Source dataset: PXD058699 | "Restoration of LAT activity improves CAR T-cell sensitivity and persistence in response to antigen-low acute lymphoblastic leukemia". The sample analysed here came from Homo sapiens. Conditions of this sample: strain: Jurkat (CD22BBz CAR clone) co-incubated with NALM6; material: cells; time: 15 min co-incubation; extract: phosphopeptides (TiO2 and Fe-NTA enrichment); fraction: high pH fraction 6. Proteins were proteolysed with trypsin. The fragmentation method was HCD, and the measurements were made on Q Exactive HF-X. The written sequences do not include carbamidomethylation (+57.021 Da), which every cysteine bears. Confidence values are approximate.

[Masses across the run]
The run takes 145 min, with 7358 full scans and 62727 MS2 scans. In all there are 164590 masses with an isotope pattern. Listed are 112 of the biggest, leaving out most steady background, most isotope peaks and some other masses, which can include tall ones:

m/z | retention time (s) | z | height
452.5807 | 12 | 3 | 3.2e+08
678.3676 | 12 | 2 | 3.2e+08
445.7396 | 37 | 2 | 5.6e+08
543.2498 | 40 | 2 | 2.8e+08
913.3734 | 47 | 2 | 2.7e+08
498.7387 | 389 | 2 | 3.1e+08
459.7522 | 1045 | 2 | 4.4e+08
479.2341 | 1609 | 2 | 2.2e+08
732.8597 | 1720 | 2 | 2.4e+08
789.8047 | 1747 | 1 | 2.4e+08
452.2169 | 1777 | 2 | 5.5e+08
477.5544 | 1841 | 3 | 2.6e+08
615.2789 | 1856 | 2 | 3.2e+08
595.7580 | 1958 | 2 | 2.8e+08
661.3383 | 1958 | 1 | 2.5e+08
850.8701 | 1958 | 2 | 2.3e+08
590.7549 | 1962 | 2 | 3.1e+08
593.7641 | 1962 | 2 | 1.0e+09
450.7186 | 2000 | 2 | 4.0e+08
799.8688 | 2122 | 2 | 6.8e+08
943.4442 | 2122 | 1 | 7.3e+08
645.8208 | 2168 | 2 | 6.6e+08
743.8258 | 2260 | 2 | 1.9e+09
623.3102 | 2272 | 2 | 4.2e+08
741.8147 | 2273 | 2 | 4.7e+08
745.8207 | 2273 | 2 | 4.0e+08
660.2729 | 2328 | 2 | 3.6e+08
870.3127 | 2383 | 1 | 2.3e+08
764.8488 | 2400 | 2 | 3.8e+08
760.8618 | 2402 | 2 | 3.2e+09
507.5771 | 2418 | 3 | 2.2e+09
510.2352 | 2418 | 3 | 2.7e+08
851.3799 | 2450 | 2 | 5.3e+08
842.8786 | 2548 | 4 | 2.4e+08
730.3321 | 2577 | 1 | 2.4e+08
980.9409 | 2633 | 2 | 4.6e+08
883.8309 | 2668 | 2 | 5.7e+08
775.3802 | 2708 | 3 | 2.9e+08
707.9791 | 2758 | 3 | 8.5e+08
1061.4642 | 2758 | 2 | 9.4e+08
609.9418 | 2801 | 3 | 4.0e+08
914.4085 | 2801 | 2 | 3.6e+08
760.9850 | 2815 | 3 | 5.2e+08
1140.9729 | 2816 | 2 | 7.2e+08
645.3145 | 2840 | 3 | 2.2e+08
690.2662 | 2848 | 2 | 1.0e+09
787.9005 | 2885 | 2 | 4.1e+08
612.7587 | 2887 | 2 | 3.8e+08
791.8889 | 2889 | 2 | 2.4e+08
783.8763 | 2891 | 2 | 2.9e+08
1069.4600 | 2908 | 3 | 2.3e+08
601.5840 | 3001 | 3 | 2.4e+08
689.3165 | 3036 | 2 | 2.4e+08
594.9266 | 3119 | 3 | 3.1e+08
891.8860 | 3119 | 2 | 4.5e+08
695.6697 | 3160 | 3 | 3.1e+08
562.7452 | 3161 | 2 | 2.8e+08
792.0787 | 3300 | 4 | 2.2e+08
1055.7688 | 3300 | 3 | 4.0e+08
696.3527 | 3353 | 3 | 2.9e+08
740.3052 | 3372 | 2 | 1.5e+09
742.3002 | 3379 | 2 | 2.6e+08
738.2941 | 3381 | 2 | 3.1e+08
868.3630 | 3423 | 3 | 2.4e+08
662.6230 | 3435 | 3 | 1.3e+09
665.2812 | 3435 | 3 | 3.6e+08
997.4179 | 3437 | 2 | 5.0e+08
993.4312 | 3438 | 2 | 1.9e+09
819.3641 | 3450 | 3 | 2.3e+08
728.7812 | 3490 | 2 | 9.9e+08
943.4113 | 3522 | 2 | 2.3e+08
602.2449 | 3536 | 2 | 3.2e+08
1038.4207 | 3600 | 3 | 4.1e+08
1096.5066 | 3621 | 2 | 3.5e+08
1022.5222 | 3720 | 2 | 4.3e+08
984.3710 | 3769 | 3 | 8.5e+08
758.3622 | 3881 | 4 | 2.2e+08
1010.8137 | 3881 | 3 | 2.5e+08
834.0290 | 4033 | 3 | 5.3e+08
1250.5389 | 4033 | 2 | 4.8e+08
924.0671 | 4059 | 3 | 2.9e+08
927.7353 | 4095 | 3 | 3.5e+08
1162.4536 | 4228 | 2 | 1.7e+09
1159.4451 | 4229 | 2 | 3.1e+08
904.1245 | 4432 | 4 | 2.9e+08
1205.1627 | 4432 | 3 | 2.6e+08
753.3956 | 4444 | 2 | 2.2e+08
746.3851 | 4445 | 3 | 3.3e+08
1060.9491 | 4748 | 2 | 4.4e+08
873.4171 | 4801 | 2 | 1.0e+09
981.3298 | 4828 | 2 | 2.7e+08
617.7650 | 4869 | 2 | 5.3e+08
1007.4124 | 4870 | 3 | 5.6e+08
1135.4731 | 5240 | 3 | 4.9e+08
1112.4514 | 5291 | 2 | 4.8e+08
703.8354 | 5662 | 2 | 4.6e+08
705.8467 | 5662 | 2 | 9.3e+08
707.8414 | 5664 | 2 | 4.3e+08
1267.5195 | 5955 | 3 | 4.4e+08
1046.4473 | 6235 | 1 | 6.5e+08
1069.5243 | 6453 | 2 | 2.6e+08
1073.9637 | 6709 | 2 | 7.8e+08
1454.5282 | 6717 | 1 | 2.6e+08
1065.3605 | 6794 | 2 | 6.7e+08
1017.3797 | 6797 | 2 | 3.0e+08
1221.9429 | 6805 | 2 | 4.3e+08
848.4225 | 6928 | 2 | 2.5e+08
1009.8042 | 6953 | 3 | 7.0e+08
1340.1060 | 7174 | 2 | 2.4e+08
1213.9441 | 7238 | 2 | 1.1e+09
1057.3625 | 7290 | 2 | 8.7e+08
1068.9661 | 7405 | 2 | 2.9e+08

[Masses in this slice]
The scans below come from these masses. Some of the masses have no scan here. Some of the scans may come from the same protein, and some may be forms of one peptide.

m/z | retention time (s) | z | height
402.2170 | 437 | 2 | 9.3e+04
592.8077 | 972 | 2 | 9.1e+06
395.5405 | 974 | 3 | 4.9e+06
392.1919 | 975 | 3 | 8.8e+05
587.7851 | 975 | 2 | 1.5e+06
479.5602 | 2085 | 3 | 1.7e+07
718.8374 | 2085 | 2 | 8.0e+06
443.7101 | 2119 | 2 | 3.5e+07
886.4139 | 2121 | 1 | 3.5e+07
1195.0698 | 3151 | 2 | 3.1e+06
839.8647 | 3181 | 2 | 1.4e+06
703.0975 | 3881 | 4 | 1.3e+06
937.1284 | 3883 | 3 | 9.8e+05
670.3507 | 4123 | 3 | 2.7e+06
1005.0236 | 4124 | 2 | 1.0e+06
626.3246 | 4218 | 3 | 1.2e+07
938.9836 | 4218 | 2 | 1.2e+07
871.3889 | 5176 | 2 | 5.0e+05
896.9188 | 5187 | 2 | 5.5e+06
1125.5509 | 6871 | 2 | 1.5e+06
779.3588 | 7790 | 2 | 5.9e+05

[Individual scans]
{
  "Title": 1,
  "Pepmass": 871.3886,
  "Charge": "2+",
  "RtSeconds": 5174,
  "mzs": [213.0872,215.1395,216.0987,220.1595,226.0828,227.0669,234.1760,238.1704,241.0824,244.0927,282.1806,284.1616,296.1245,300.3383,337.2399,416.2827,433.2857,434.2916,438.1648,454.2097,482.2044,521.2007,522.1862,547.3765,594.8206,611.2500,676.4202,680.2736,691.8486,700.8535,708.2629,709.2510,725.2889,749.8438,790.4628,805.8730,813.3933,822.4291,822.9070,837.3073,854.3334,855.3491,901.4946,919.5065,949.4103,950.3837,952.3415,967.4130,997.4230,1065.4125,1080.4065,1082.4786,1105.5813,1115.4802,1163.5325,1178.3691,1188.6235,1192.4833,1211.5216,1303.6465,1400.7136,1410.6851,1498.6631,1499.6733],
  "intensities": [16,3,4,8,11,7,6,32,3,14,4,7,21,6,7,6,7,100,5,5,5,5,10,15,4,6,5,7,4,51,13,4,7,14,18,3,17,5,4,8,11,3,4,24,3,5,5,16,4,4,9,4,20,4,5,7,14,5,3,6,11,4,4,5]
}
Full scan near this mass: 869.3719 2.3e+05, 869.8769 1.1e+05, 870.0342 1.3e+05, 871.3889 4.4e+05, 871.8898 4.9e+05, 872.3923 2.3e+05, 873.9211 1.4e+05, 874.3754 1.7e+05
Candidate: QDPDT(+79.97)WENELPVSK(+4.03)
ID confidence: 99%
Peaks accounted for: 434.2916 y4 | 700.8535 y12-H3PO4++ | 238.1704 y2 | 919.5065 y8 | 1105.5813 y9 | 790.4628 y7 | 213.0872 internal DP | 547.3765 y5 | 1188.6235 y10-H3PO4 | 749.8438 y12++ | 244.0927 b2 | 1400.7136 y12-H3PO4 | 854.3334 b7-H3PO4 | 226.0828 b2-H2O | 220.1595 y2-H2O | 1178.3691 b9-NH3 | 337.2399 y3 | 284.1616 internal PVS | 725.2889 b6-H3PO4 | 227.0669 b2-NH3 | 1303.6465 y11-H3PO4 | 416.2827 y4-H2O | 438.1648 b4-H2O | 676.4202 y6 | 216.0987 a2 | 901.4946 y8-H2O | 594.8206 y10-H3PO4++

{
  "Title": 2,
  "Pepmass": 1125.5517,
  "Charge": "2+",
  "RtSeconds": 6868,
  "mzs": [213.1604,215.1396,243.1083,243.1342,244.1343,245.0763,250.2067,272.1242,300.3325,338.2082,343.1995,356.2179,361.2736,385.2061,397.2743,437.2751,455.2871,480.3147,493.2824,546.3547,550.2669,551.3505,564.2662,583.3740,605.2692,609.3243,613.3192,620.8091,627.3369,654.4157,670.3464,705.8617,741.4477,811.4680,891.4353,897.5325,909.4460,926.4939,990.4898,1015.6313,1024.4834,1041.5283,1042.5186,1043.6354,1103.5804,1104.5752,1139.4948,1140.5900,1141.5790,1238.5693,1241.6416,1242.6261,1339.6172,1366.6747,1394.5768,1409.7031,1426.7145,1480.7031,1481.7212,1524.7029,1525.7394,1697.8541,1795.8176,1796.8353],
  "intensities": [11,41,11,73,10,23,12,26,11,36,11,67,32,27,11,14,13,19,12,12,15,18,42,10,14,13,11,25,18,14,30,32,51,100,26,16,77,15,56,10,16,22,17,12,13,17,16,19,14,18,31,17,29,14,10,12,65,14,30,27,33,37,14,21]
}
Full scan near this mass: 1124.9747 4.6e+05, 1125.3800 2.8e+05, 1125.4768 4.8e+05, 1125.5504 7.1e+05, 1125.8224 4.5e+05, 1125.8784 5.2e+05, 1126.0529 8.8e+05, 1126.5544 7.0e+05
Candidate: EILVGDVGQTVDDPYAT(+79.97)FVK(+4.03)
ID confidence: 99%
Peaks accounted for: 811.4680 y7-H3PO4 | 909.4460 y7 | 243.1342 b2 | 356.2179 b3 | 1426.7145 y13-H3PO4 | 215.1396 a2 | 1697.8541 y16-H3PO4 | 338.2082 b3-H2O | 1241.6416 y11-H3PO4 | 1339.6172 y11 | 1524.7029 y13 | 891.4353 y7-H2O | 272.1242 internal VGD | 1041.5283 y9-H3PO4 | 1796.8353 y16 isotope | 480.3147 y4-H3PO4 | 1140.5900 y10-H3PO4 | 1238.5693 y10 | 627.3369 b6 | 551.3505 y5-H3PO4 | 1139.4948 y9 | 1024.4834 y8 | 926.4939 y8-H3PO4 | 437.2751 b4-H2O | 1795.8176 y16 | 609.3243 b6-H2O | 455.2871 b4 | 250.2067 y2 | 213.1604 internal LV | 397.2743 y3

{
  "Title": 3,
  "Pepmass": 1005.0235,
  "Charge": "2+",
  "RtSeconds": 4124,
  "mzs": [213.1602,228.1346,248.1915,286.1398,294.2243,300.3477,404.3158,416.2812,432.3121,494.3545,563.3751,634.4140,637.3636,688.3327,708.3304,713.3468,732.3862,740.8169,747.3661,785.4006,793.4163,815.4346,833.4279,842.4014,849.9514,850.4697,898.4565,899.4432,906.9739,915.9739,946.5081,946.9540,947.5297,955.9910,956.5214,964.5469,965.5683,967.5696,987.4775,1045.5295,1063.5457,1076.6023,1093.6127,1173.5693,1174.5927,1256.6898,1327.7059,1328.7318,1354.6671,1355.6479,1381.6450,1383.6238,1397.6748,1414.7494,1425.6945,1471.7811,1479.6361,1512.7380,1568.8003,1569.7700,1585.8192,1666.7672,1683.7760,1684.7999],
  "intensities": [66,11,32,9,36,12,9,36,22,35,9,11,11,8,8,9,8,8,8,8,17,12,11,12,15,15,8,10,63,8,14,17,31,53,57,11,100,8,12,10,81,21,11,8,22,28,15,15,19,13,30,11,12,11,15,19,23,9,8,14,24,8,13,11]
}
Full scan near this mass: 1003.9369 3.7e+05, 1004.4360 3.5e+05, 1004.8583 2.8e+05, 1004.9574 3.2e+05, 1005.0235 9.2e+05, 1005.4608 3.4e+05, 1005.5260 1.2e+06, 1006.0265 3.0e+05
Candidate: VLINGSAYQPSFAS(+79.97)PNK(+4.03)K(+4.03)
ID confidence: 99%
Peaks accounted for: 965.5683 y9-H3PO4 | 1063.5457 y9 | 213.1602 b2 | 494.3545 y4 | 1256.6898 y11-H3PO4 | 1585.8192 y15-H3PO4 | 1174.5927 y10-NH3 | 1471.7811 y14-H3PO4 | 1354.6671 y11 | 793.4163 y15-H3PO4++ | 1327.7059 y12-H3PO4 | 1425.6945 y12 | 849.9514 y16-H3PO4++ | 946.5081 b9 | 1569.7700 y14 | 1683.7760 y15 | 842.4014 y15++ | 634.4140 y6-H3PO4 | 1414.7494 y13-H3PO4 | 1093.6127 y10-H3PO4 | 228.1346 internal IN | 637.3636 b7-H2O | 1045.5295 y9-H2O | 563.3751 y5-H3PO4 | 1512.7380 y13 | 713.3468 y12++ | 1173.5693 y10-H2O | 732.3862 y6 | 1666.7672 y15-NH3

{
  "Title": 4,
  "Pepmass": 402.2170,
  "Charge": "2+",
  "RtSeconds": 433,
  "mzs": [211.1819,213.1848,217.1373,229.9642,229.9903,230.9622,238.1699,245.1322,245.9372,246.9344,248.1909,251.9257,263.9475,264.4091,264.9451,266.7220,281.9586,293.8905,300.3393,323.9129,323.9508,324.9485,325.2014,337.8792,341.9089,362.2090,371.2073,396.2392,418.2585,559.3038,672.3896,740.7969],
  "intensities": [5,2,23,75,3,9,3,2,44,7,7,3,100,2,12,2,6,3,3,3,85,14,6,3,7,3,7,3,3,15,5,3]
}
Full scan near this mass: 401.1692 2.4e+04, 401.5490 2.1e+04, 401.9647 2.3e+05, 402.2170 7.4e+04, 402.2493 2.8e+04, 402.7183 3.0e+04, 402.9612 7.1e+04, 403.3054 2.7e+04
Candidate: MIYASSK(+4.03)
ID confidence: 90%
Peaks accounted for: 217.1373 a2 | 559.3038 y5 | 325.2014 y3 | 672.3896 y6 | 238.1699 y2 | 396.2392 y4 | 245.1322 b2

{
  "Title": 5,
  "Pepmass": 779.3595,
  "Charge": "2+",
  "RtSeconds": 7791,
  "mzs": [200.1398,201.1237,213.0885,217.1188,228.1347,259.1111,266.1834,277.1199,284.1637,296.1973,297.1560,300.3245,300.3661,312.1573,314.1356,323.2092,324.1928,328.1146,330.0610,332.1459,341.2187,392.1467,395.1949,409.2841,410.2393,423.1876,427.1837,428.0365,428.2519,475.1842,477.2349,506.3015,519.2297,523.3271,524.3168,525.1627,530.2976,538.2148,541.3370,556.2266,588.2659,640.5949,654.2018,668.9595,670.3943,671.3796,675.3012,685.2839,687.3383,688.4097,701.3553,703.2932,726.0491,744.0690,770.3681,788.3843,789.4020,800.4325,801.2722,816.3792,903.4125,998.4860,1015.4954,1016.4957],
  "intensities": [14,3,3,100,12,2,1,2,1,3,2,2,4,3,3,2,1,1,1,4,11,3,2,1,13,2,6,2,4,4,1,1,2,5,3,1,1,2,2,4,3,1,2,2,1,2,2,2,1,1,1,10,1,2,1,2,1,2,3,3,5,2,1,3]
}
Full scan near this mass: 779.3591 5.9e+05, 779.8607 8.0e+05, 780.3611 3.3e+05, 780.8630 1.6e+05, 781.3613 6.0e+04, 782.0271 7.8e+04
Candidate: NLLSLFEDT(+79.97)LDPT
ID confidence: 99%
Peaks accounted for: 217.1188 y2 | 200.1398 a2 | 410.2393 b4-H2O | 228.1347 b2 | 341.2187 b3 | 523.3271 b5-H2O | 332.1459 y3 | 428.2519 b4 | 392.1467 internal FED | 201.1237 internal LS | 314.1356 y3-H2O | 213.0885 internal DP | 671.3796 b6-NH3 | 277.1199 internal FE | 541.3370 b5 | 323.2092 b3-H2O | 688.4097 b6 | 670.3943 b6-H2O | 324.1928 b3-NH3 | 477.2349 internal SLFE | 525.1627 internal DT(+79.97)LD

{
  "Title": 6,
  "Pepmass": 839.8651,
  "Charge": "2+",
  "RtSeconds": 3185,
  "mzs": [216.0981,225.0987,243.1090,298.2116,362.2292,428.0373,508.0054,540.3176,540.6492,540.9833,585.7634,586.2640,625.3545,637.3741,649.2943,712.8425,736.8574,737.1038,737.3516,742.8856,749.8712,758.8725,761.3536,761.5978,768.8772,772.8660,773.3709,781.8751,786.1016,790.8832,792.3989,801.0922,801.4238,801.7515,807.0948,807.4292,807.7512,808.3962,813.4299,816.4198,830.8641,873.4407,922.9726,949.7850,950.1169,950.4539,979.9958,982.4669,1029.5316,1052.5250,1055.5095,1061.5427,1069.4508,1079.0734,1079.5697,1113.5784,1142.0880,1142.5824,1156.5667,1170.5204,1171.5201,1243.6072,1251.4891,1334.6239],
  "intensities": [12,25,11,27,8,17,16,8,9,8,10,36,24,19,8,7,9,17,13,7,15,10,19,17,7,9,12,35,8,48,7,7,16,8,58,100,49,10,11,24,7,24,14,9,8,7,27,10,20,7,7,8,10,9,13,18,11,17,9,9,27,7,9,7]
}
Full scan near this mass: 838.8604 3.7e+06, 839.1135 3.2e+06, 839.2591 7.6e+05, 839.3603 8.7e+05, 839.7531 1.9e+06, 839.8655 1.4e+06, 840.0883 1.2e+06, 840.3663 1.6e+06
Candidate: HSS(+79.97)SSTM(+15.99)LDGTGALGR(+6.02)
ID confidence: 20%
Alternative assignments: HSSSS(+79.97)TM(+15.99)LDGTGALGR(+6.02) 15%; HSSS(+79.97)STM(+15.99)LDGTGALGR(+6.02) 10%; another sequence or form 55%
Same sequence; the site is what is uncertain.
Peaks accounted for (first sequence): 790.8832 precursor-H3PO4++ | 225.0987 b2 | 637.3741 y7 | 1113.5784 y11 | 830.8641 precursor-H2O++

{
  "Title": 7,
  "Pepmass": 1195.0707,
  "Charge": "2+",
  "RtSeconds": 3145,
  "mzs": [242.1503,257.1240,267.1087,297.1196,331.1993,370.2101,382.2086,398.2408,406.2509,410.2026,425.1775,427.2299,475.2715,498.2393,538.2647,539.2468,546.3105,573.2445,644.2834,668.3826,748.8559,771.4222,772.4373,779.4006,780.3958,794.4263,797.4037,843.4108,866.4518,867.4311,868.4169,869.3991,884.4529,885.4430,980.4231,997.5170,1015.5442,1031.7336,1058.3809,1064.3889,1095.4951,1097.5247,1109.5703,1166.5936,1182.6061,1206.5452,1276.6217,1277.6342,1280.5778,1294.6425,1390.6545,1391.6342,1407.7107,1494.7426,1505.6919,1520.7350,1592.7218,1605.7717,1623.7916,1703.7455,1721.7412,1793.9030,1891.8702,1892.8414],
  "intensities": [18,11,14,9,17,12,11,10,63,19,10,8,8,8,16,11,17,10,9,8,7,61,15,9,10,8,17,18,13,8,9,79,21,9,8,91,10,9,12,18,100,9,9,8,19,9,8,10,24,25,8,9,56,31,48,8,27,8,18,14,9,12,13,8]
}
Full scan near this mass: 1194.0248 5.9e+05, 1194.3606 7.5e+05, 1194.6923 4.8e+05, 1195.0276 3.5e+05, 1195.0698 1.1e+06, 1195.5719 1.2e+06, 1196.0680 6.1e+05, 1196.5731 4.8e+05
Candidate: LQQGAGLESPQGQPEPGAAS(+79.97)PQR(+6.02)
ID confidence: 99%
Peaks accounted for: 1095.4951 y10 | 997.5170 y10-H3PO4 | 869.3991 y8 | 406.2509 y3 | 771.4222 y8-H3PO4 | 1407.7107 y14-H3PO4 | 1505.6919 y14 | 1494.7426 y15-H3PO4 | 1592.7218 y15 | 1294.6425 b13 | 1280.5778 y12 | 884.4529 b9 | 410.2026 b4-NH3 | 1182.6061 y12-H3PO4 | 242.1503 b2 | 1623.7916 y16-H3PO4 | 546.3105 y5-H3PO4 | 538.2647 b6-NH3 | 1703.7455 y16-H2O | 1891.8702 y18 | 866.4518 b9-H2O | 370.2101 b3 | 1793.9030 y18-H3PO4 | 257.1240 internal QQ | 1277.6342 b13-NH3 | 780.3958 b8-NH3 | 573.2445 y4 | 779.4006 b8-H2O | 644.2834 y5 | 1721.7412 y16 | 1206.5452 y11-NH3 | 1109.5703 b11 | 427.2299 b4 | 1166.5936 b12 | 668.3826 b7 | 980.4231 y9-H2O | 1520.7350 b15 | 867.4311 b9-NH3 | 1276.6217 b13-H2O | 475.2715 y4-H3PO4

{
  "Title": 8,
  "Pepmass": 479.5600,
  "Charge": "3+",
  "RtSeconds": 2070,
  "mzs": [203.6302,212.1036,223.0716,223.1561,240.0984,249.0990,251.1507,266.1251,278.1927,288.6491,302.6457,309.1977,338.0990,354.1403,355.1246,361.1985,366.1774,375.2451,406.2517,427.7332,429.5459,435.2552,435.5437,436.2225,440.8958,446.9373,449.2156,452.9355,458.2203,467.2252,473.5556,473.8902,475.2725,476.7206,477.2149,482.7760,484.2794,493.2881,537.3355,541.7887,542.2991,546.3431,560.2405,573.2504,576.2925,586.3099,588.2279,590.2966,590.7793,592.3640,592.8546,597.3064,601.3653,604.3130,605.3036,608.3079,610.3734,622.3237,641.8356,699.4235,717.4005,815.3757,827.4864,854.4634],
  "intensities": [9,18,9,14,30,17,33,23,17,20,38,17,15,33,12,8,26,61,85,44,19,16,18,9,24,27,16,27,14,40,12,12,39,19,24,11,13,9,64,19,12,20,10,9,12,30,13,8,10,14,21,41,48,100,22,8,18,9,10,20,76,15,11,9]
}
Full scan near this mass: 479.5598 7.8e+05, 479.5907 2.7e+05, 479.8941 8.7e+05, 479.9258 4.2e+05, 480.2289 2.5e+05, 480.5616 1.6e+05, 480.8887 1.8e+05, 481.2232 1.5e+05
Candidate: QQDLHLES(+79.97)PQR(+6.02)
ID confidence: 99%
Peaks accounted for: 604.3130 y5-H3PO4 | 406.2517 y3 | 717.4005 y6-H3PO4 | 427.7332 y7-H3PO4++ | 467.2252 b4-H2O | 475.2725 y4-H3PO4 | 302.6457 b5-H2O++ | 251.1507 internal LH | 354.1403 b3-H2O | 240.0984 b2-NH3 | 366.1774 internal DLH | 541.7887 y9-H3PO4++ | 476.7206 y7++ | 309.1977 y2 | 815.3757 y6 | 223.1561 internal LH-CO | 484.2794 y8-H3PO4++ | 473.8902 precursor-NH3+++ | 473.5556 precursor-H2O+++ | 355.1246 b3-NH3 | 590.7793 y9++ | 203.6302 y3++ | 854.4634 y7-H3PO4 | 573.2504 y4

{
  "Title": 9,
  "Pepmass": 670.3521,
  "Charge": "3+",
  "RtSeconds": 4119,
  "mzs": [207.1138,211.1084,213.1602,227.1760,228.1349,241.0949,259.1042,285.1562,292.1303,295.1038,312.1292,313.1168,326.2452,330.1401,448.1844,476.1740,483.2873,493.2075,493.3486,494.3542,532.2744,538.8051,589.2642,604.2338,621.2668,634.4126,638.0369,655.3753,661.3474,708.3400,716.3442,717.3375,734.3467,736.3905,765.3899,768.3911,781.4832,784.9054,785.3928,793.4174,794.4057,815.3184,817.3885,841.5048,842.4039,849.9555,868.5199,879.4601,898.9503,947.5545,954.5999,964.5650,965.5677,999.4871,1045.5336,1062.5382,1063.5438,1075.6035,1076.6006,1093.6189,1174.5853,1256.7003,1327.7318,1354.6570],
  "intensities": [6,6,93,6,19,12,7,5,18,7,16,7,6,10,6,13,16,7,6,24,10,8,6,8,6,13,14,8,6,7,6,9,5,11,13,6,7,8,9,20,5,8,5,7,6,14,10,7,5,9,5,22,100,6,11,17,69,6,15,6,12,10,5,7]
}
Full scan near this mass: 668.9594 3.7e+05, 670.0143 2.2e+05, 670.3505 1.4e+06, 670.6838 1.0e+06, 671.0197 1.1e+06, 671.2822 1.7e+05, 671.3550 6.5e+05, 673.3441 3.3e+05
The same neutral mass as scan 3, at another charge and at about the same time. Recurring here: that scan's b2, y4, y9, y11 and y15++.
Candidate: VLINGSAYQPSFAS(+79.97)PNK(+4.03)K(+4.03)
ID confidence: 99%
Peaks accounted for: 965.5677 y9-H3PO4 | 213.1602 b2 | 1063.5438 y9 | 494.3542 y4 | 793.4174 y15-H3PO4++ | 228.1349 internal IN | 292.1303 internal YQ | 483.2873 y9-H3PO4++ | 849.9555 y16-H3PO4++ | 634.4126 y6-H3PO4 | 241.0949 internal NGS-H2O | 1174.5853 y10-NH3 | 1045.5336 y9-H2O | 736.3905 y14-H3PO4++ | 1256.7003 y11-H3PO4 | 868.5199 y8-H3PO4 | 532.2744 y9++ | 330.1401 internal NGSA | 785.3928 y14++ | 655.3753 b7 | 1354.6570 y11 | 259.1042 internal NGS | 879.4601 y7 | 781.4832 y7-H3PO4 | 842.4039 y15++ | 661.3474 y5 | 1093.6189 y10-H3PO4 | 326.2452 b3 | 227.1760 internal LI | 1327.7318 y12-H3PO4 | 285.1562 internal ING | 898.9503 y16++

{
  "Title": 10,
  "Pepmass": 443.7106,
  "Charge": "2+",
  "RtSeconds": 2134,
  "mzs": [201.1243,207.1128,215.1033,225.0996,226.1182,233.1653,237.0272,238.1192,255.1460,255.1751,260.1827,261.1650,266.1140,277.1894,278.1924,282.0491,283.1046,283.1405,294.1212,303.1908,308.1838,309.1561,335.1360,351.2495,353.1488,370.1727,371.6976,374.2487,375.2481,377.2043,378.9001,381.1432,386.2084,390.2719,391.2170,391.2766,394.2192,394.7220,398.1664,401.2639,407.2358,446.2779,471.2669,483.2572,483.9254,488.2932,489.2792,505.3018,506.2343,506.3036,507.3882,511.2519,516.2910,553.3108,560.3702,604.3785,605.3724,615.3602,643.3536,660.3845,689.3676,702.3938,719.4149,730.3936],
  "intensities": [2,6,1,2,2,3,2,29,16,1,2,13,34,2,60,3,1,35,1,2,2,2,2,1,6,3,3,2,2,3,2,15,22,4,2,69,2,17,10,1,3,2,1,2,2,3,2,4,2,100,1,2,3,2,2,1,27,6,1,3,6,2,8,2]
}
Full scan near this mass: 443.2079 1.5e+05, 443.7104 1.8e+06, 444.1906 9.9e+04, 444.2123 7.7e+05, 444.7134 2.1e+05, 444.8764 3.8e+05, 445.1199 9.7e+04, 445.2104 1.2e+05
Candidate: S(+79.97)NVDIPR(+6.02)
ID confidence: 99%
Peaks accounted for: 506.3036 y4 | 391.2766 y3 | 278.1924 y2 | 283.1405 b3-H3PO4 | 605.3724 y5 | 394.7220 precursor-H3PO4++ | 261.1650 y2-NH3 | 398.1664 b4-H3PO4 | 719.4149 y6 | 488.2932 y4-H2O | 282.0491 b2 | 260.1827 y2-H2O | 303.1908 y5++ | 489.2792 y4-NH3 | 374.2487 y3-NH3 | 702.3938 y6-NH3 | 511.2519 b5-H3PO4 | 215.1033 internal VD

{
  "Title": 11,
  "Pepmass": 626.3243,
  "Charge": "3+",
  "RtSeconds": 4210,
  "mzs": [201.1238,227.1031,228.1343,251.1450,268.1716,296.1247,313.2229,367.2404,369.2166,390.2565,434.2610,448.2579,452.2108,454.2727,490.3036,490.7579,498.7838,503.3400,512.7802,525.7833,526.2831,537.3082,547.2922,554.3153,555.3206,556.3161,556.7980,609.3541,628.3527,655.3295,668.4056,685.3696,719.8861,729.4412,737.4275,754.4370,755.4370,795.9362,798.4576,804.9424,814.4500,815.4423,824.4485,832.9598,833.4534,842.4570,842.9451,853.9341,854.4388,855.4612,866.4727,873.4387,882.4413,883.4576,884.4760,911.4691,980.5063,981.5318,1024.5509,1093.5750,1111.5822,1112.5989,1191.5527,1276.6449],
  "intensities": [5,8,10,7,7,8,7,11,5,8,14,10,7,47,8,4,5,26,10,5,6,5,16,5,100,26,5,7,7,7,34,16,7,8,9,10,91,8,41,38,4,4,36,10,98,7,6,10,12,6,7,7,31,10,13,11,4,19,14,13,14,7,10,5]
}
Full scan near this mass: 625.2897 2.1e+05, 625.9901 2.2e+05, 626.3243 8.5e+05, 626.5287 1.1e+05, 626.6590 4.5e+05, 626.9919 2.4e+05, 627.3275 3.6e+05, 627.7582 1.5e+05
Candidate: LGGLR(+6.02)PES(+79.97)PESLTSVSR(+6.02)
ID confidence: 99%
Peaks accounted for: 555.3206 y5 | 833.4534 y16-H3PO4++ | 755.4370 y7 | 454.2727 y4 | 798.4576 b8-H3PO4 | 804.9424 y15-H3PO4++ | 668.4056 y6 | 882.4413 y16++ | 503.3400 b5 | 981.5318 y9 | 1111.5822 b11-H3PO4 | 1024.5509 b10-H3PO4 | 884.4760 y8 | 854.4388 y15++ isotope | 367.2404 y3 | 512.7802 b10-H3PO4++ | 1191.5527 b11-H2O | 228.1343 b3 | 448.2579 b9-H3PO4++ | 853.9341 y15++ | 737.4275 y7-H2O | 729.4412 b7 | 390.2565 internal GGLR(+6.02) | 227.1031 internal PE | 873.4387 y16-H2O++ | 866.4727 y8-H2O | 719.8861 y13-H3PO4++ | 268.1716 y2 | 251.1450 y2-NH3 | 526.2831 y10-H3PO4++ isotope | 1276.6449 y12-H3PO4 | 369.2166 y7-H2O++ | 201.1238 internal SL | 525.7833 y10-H3PO4++ | 537.3082 y5-H2O

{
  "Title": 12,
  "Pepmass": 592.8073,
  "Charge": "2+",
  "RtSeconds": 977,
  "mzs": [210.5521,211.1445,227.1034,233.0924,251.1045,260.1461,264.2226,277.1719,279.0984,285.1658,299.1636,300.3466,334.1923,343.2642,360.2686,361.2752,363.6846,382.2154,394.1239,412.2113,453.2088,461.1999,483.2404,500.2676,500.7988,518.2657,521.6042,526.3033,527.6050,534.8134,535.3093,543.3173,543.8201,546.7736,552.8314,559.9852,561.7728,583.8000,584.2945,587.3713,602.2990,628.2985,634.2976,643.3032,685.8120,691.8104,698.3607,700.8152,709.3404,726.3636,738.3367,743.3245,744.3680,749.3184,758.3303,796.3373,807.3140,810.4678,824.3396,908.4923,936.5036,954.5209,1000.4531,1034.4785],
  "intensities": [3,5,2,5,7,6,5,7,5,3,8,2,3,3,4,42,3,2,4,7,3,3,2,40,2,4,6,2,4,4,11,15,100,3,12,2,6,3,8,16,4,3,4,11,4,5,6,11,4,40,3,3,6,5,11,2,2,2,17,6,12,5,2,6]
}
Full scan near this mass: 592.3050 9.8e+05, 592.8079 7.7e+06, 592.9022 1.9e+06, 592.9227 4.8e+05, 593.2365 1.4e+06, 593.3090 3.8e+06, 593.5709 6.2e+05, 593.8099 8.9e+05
Candidate: NR(+6.02)GPS(+79.97)PEPLK(+4.03)
ID confidence: 99%
Peaks accounted for: 543.8201 precursor-H3PO4++ | 361.2752 y3 | 500.2676 b5-H3PO4 | 726.3636 b7-H3PO4 | 824.3396 b7 | 587.3713 y5 | 936.5036 b9-H3PO4 | 584.2945 precursor-NH3++ | 299.1636 b6-H3PO4++ | 412.2113 b8-H3PO4++ | 277.1719 b2 | 1034.4785 b9 | 260.1461 b2-NH3 | 211.1445 internal PL | 264.2226 y2 | 334.1923 b3 | 363.6846 b7-H3PO4++ | 583.8000 precursor-H2O++ | 461.1999 b8++ | 343.2642 y3-H2O | 807.3140 b7-NH3 | 227.1034 internal PE | 810.4678 y8-H3PO4

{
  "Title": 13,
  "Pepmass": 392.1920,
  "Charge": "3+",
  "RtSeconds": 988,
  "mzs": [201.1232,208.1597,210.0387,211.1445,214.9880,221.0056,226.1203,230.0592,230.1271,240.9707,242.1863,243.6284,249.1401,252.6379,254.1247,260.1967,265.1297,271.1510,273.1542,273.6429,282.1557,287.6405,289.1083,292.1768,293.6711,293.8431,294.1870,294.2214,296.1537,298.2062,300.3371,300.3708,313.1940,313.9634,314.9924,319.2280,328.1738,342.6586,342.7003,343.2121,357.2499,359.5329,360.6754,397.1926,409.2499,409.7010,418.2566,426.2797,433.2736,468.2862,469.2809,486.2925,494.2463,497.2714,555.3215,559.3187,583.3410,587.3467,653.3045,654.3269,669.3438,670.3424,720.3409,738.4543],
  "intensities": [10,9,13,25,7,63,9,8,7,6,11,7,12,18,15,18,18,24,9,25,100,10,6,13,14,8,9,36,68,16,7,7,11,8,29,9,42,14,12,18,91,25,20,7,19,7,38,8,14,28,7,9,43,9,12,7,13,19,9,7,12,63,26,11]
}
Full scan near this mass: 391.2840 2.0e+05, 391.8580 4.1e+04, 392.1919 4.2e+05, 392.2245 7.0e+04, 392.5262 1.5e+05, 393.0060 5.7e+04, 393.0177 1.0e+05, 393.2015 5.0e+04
Candidate: NRGPS(+79.97)PEPLK
ID confidence: 99%
Peaks accounted for: 357.2499 y3 | 296.1537 b6-H3PO4++ | 494.2463 b5-H3PO4 | 328.1738 b3 | 468.2862 y4-H2O | 720.3409 b7-H3PO4 | 359.5329 precursor-H3PO4+++ | 271.1510 b2 | 360.6754 b7-H3PO4++ | 260.1967 y2 | 254.1247 b2-NH3 | 292.1768 y5++ | 583.3410 y5 | 242.1863 y2-H2O | 486.2925 y4

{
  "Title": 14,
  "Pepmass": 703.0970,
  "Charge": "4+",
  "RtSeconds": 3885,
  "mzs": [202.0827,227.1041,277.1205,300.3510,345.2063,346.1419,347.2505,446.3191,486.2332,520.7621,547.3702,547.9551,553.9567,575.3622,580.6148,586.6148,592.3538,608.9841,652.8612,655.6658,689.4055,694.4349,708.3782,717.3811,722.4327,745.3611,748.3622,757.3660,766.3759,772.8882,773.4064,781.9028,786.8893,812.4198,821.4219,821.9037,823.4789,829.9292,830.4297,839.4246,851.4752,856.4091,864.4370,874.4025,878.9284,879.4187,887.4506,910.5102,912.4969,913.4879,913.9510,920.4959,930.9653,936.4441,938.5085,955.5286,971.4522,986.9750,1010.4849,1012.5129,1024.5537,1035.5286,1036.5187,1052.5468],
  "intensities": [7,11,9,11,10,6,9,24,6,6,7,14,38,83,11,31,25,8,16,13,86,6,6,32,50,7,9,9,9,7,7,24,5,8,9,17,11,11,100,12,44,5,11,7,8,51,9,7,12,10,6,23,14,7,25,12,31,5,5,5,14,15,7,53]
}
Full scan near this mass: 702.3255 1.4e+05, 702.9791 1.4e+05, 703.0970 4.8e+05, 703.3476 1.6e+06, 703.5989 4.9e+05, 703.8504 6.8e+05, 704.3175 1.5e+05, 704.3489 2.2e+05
Candidate: R(+6.02)ALVEFESNPEETR(+6.02)EPGS(+79.97)PPSVQR(+6.02)
ID confidence: 99%
Peaks accounted for: 830.4297 y15-H3PO4++ | 689.4055 y6 | 575.3622 b5 | 1052.5468 b9 | 879.4187 y15++ | 722.4327 b6 | 851.4752 b7 | 717.3811 y13-H3PO4++ | 971.4522 y17-NH3++ | 586.6148 y15+++ | 592.3538 y5 | 938.5085 b8 | 446.3191 b4 | 781.9028 y14-H3PO4++ | 920.4959 b8-H2O | 652.8612 y12-H3PO4++ | 1035.5286 b9-NH3 | 930.9653 y17-H3PO4++ | 1024.5537 a9 | 912.4969 y9-H3PO4 | 227.1041 internal PE | 823.4789 a7 | 345.2063 y6++ | 277.1205 internal EF | 347.2505 b3 | 766.3759 y13++ | 757.3660 y13-H2O++ | 887.4506 y16-H3PO4++ | 748.3622 internal PEETR(+6.02)E | 936.4441 y16++ | 910.5102 a8 | 547.3702 a5 | 202.0827 internal SN | 694.4349 a6 | 856.4091 y7 | 1010.4849 y9

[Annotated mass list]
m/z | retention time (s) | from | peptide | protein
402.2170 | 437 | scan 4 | MIYASSK(+4.03) | CFL1 (or a close relative)
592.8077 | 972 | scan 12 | NR(+6.02)GPS(+79.97)PEPLK(+4.03) | CENPI
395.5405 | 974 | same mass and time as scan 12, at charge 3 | NR(+6.02)GPS(+79.97)PEPLK(+4.03) | CENPI
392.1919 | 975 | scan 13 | NRGPS(+79.97)PEPLK | CENPI
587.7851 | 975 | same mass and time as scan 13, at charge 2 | NRGPS(+79.97)PEPLK | CENPI
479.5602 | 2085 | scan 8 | QQDLHLES(+79.97)PQR(+6.02) | CCDC86
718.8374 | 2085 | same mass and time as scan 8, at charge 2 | QQDLHLES(+79.97)PQR(+6.02) | CCDC86
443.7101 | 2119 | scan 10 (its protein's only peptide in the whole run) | S(+79.97)NVDIPR(+6.02) | PITPNM2 (rests on one peptide)
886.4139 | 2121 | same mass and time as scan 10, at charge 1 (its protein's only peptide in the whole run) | S(+79.97)NVDIPR(+6.02) | PITPNM2 (rests on one peptide)
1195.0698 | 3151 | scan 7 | LQQGAGLESPQGQPEPGAAS(+79.97)PQR(+6.02) | CCDC86
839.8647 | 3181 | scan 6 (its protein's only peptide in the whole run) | HSS(+79.97)SSTM(+15.99)LDGTGALGR(+6.02) (only a guess) | PITPNM2, if the peptide is right (rests on one peptide)
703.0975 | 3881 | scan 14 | R(+6.02)ALVEFESNPEETR(+6.02)EPGS(+79.97)PPSVQR(+6.02) | CCDC86
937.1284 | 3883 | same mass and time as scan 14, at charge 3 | R(+6.02)ALVEFESNPEETR(+6.02)EPGS(+79.97)PPSVQR(+6.02) | CCDC86
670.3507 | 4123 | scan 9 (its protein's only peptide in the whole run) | VLINGSAYQPSFAS(+79.97)PNK(+4.03)K(+4.03) | SON (rests on one peptide)
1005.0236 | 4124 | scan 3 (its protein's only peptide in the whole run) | VLINGSAYQPSFAS(+79.97)PNK(+4.03)K(+4.03) | SON (rests on one peptide)
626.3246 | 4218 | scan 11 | LGGLR(+6.02)PES(+79.97)PESLTSVSR(+6.02) | CCDC86
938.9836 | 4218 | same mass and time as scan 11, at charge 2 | LGGLR(+6.02)PES(+79.97)PESLTSVSR(+6.02) | CCDC86
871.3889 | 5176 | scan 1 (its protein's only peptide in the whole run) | QDPDT(+79.97)WENELPVSK(+4.03) | USP13 (rests on one peptide)
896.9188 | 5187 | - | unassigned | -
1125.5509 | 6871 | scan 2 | EILVGDVGQTVDDPYAT(+79.97)FVK(+4.03) | CFL1
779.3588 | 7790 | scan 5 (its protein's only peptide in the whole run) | NLLSLFEDT(+79.97)LDPT | PKMYT1 (rests on one peptide)

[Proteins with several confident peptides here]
- Scans 2 and 4: 2 peptides of Cofilin-1 (CFL1, P23528). These scans cover residues 54-73 and 115-121 of its 166 residues. 1 of the peptides could also come from a close relative.
- Scans 7, 8, 11 and 14: 4 peptides of Coiled-coil domain-containing protein 86 (CCDC86, Q9H6F5). These scans cover residues 11-27, 30-53 and 72-105 of its 360 residues.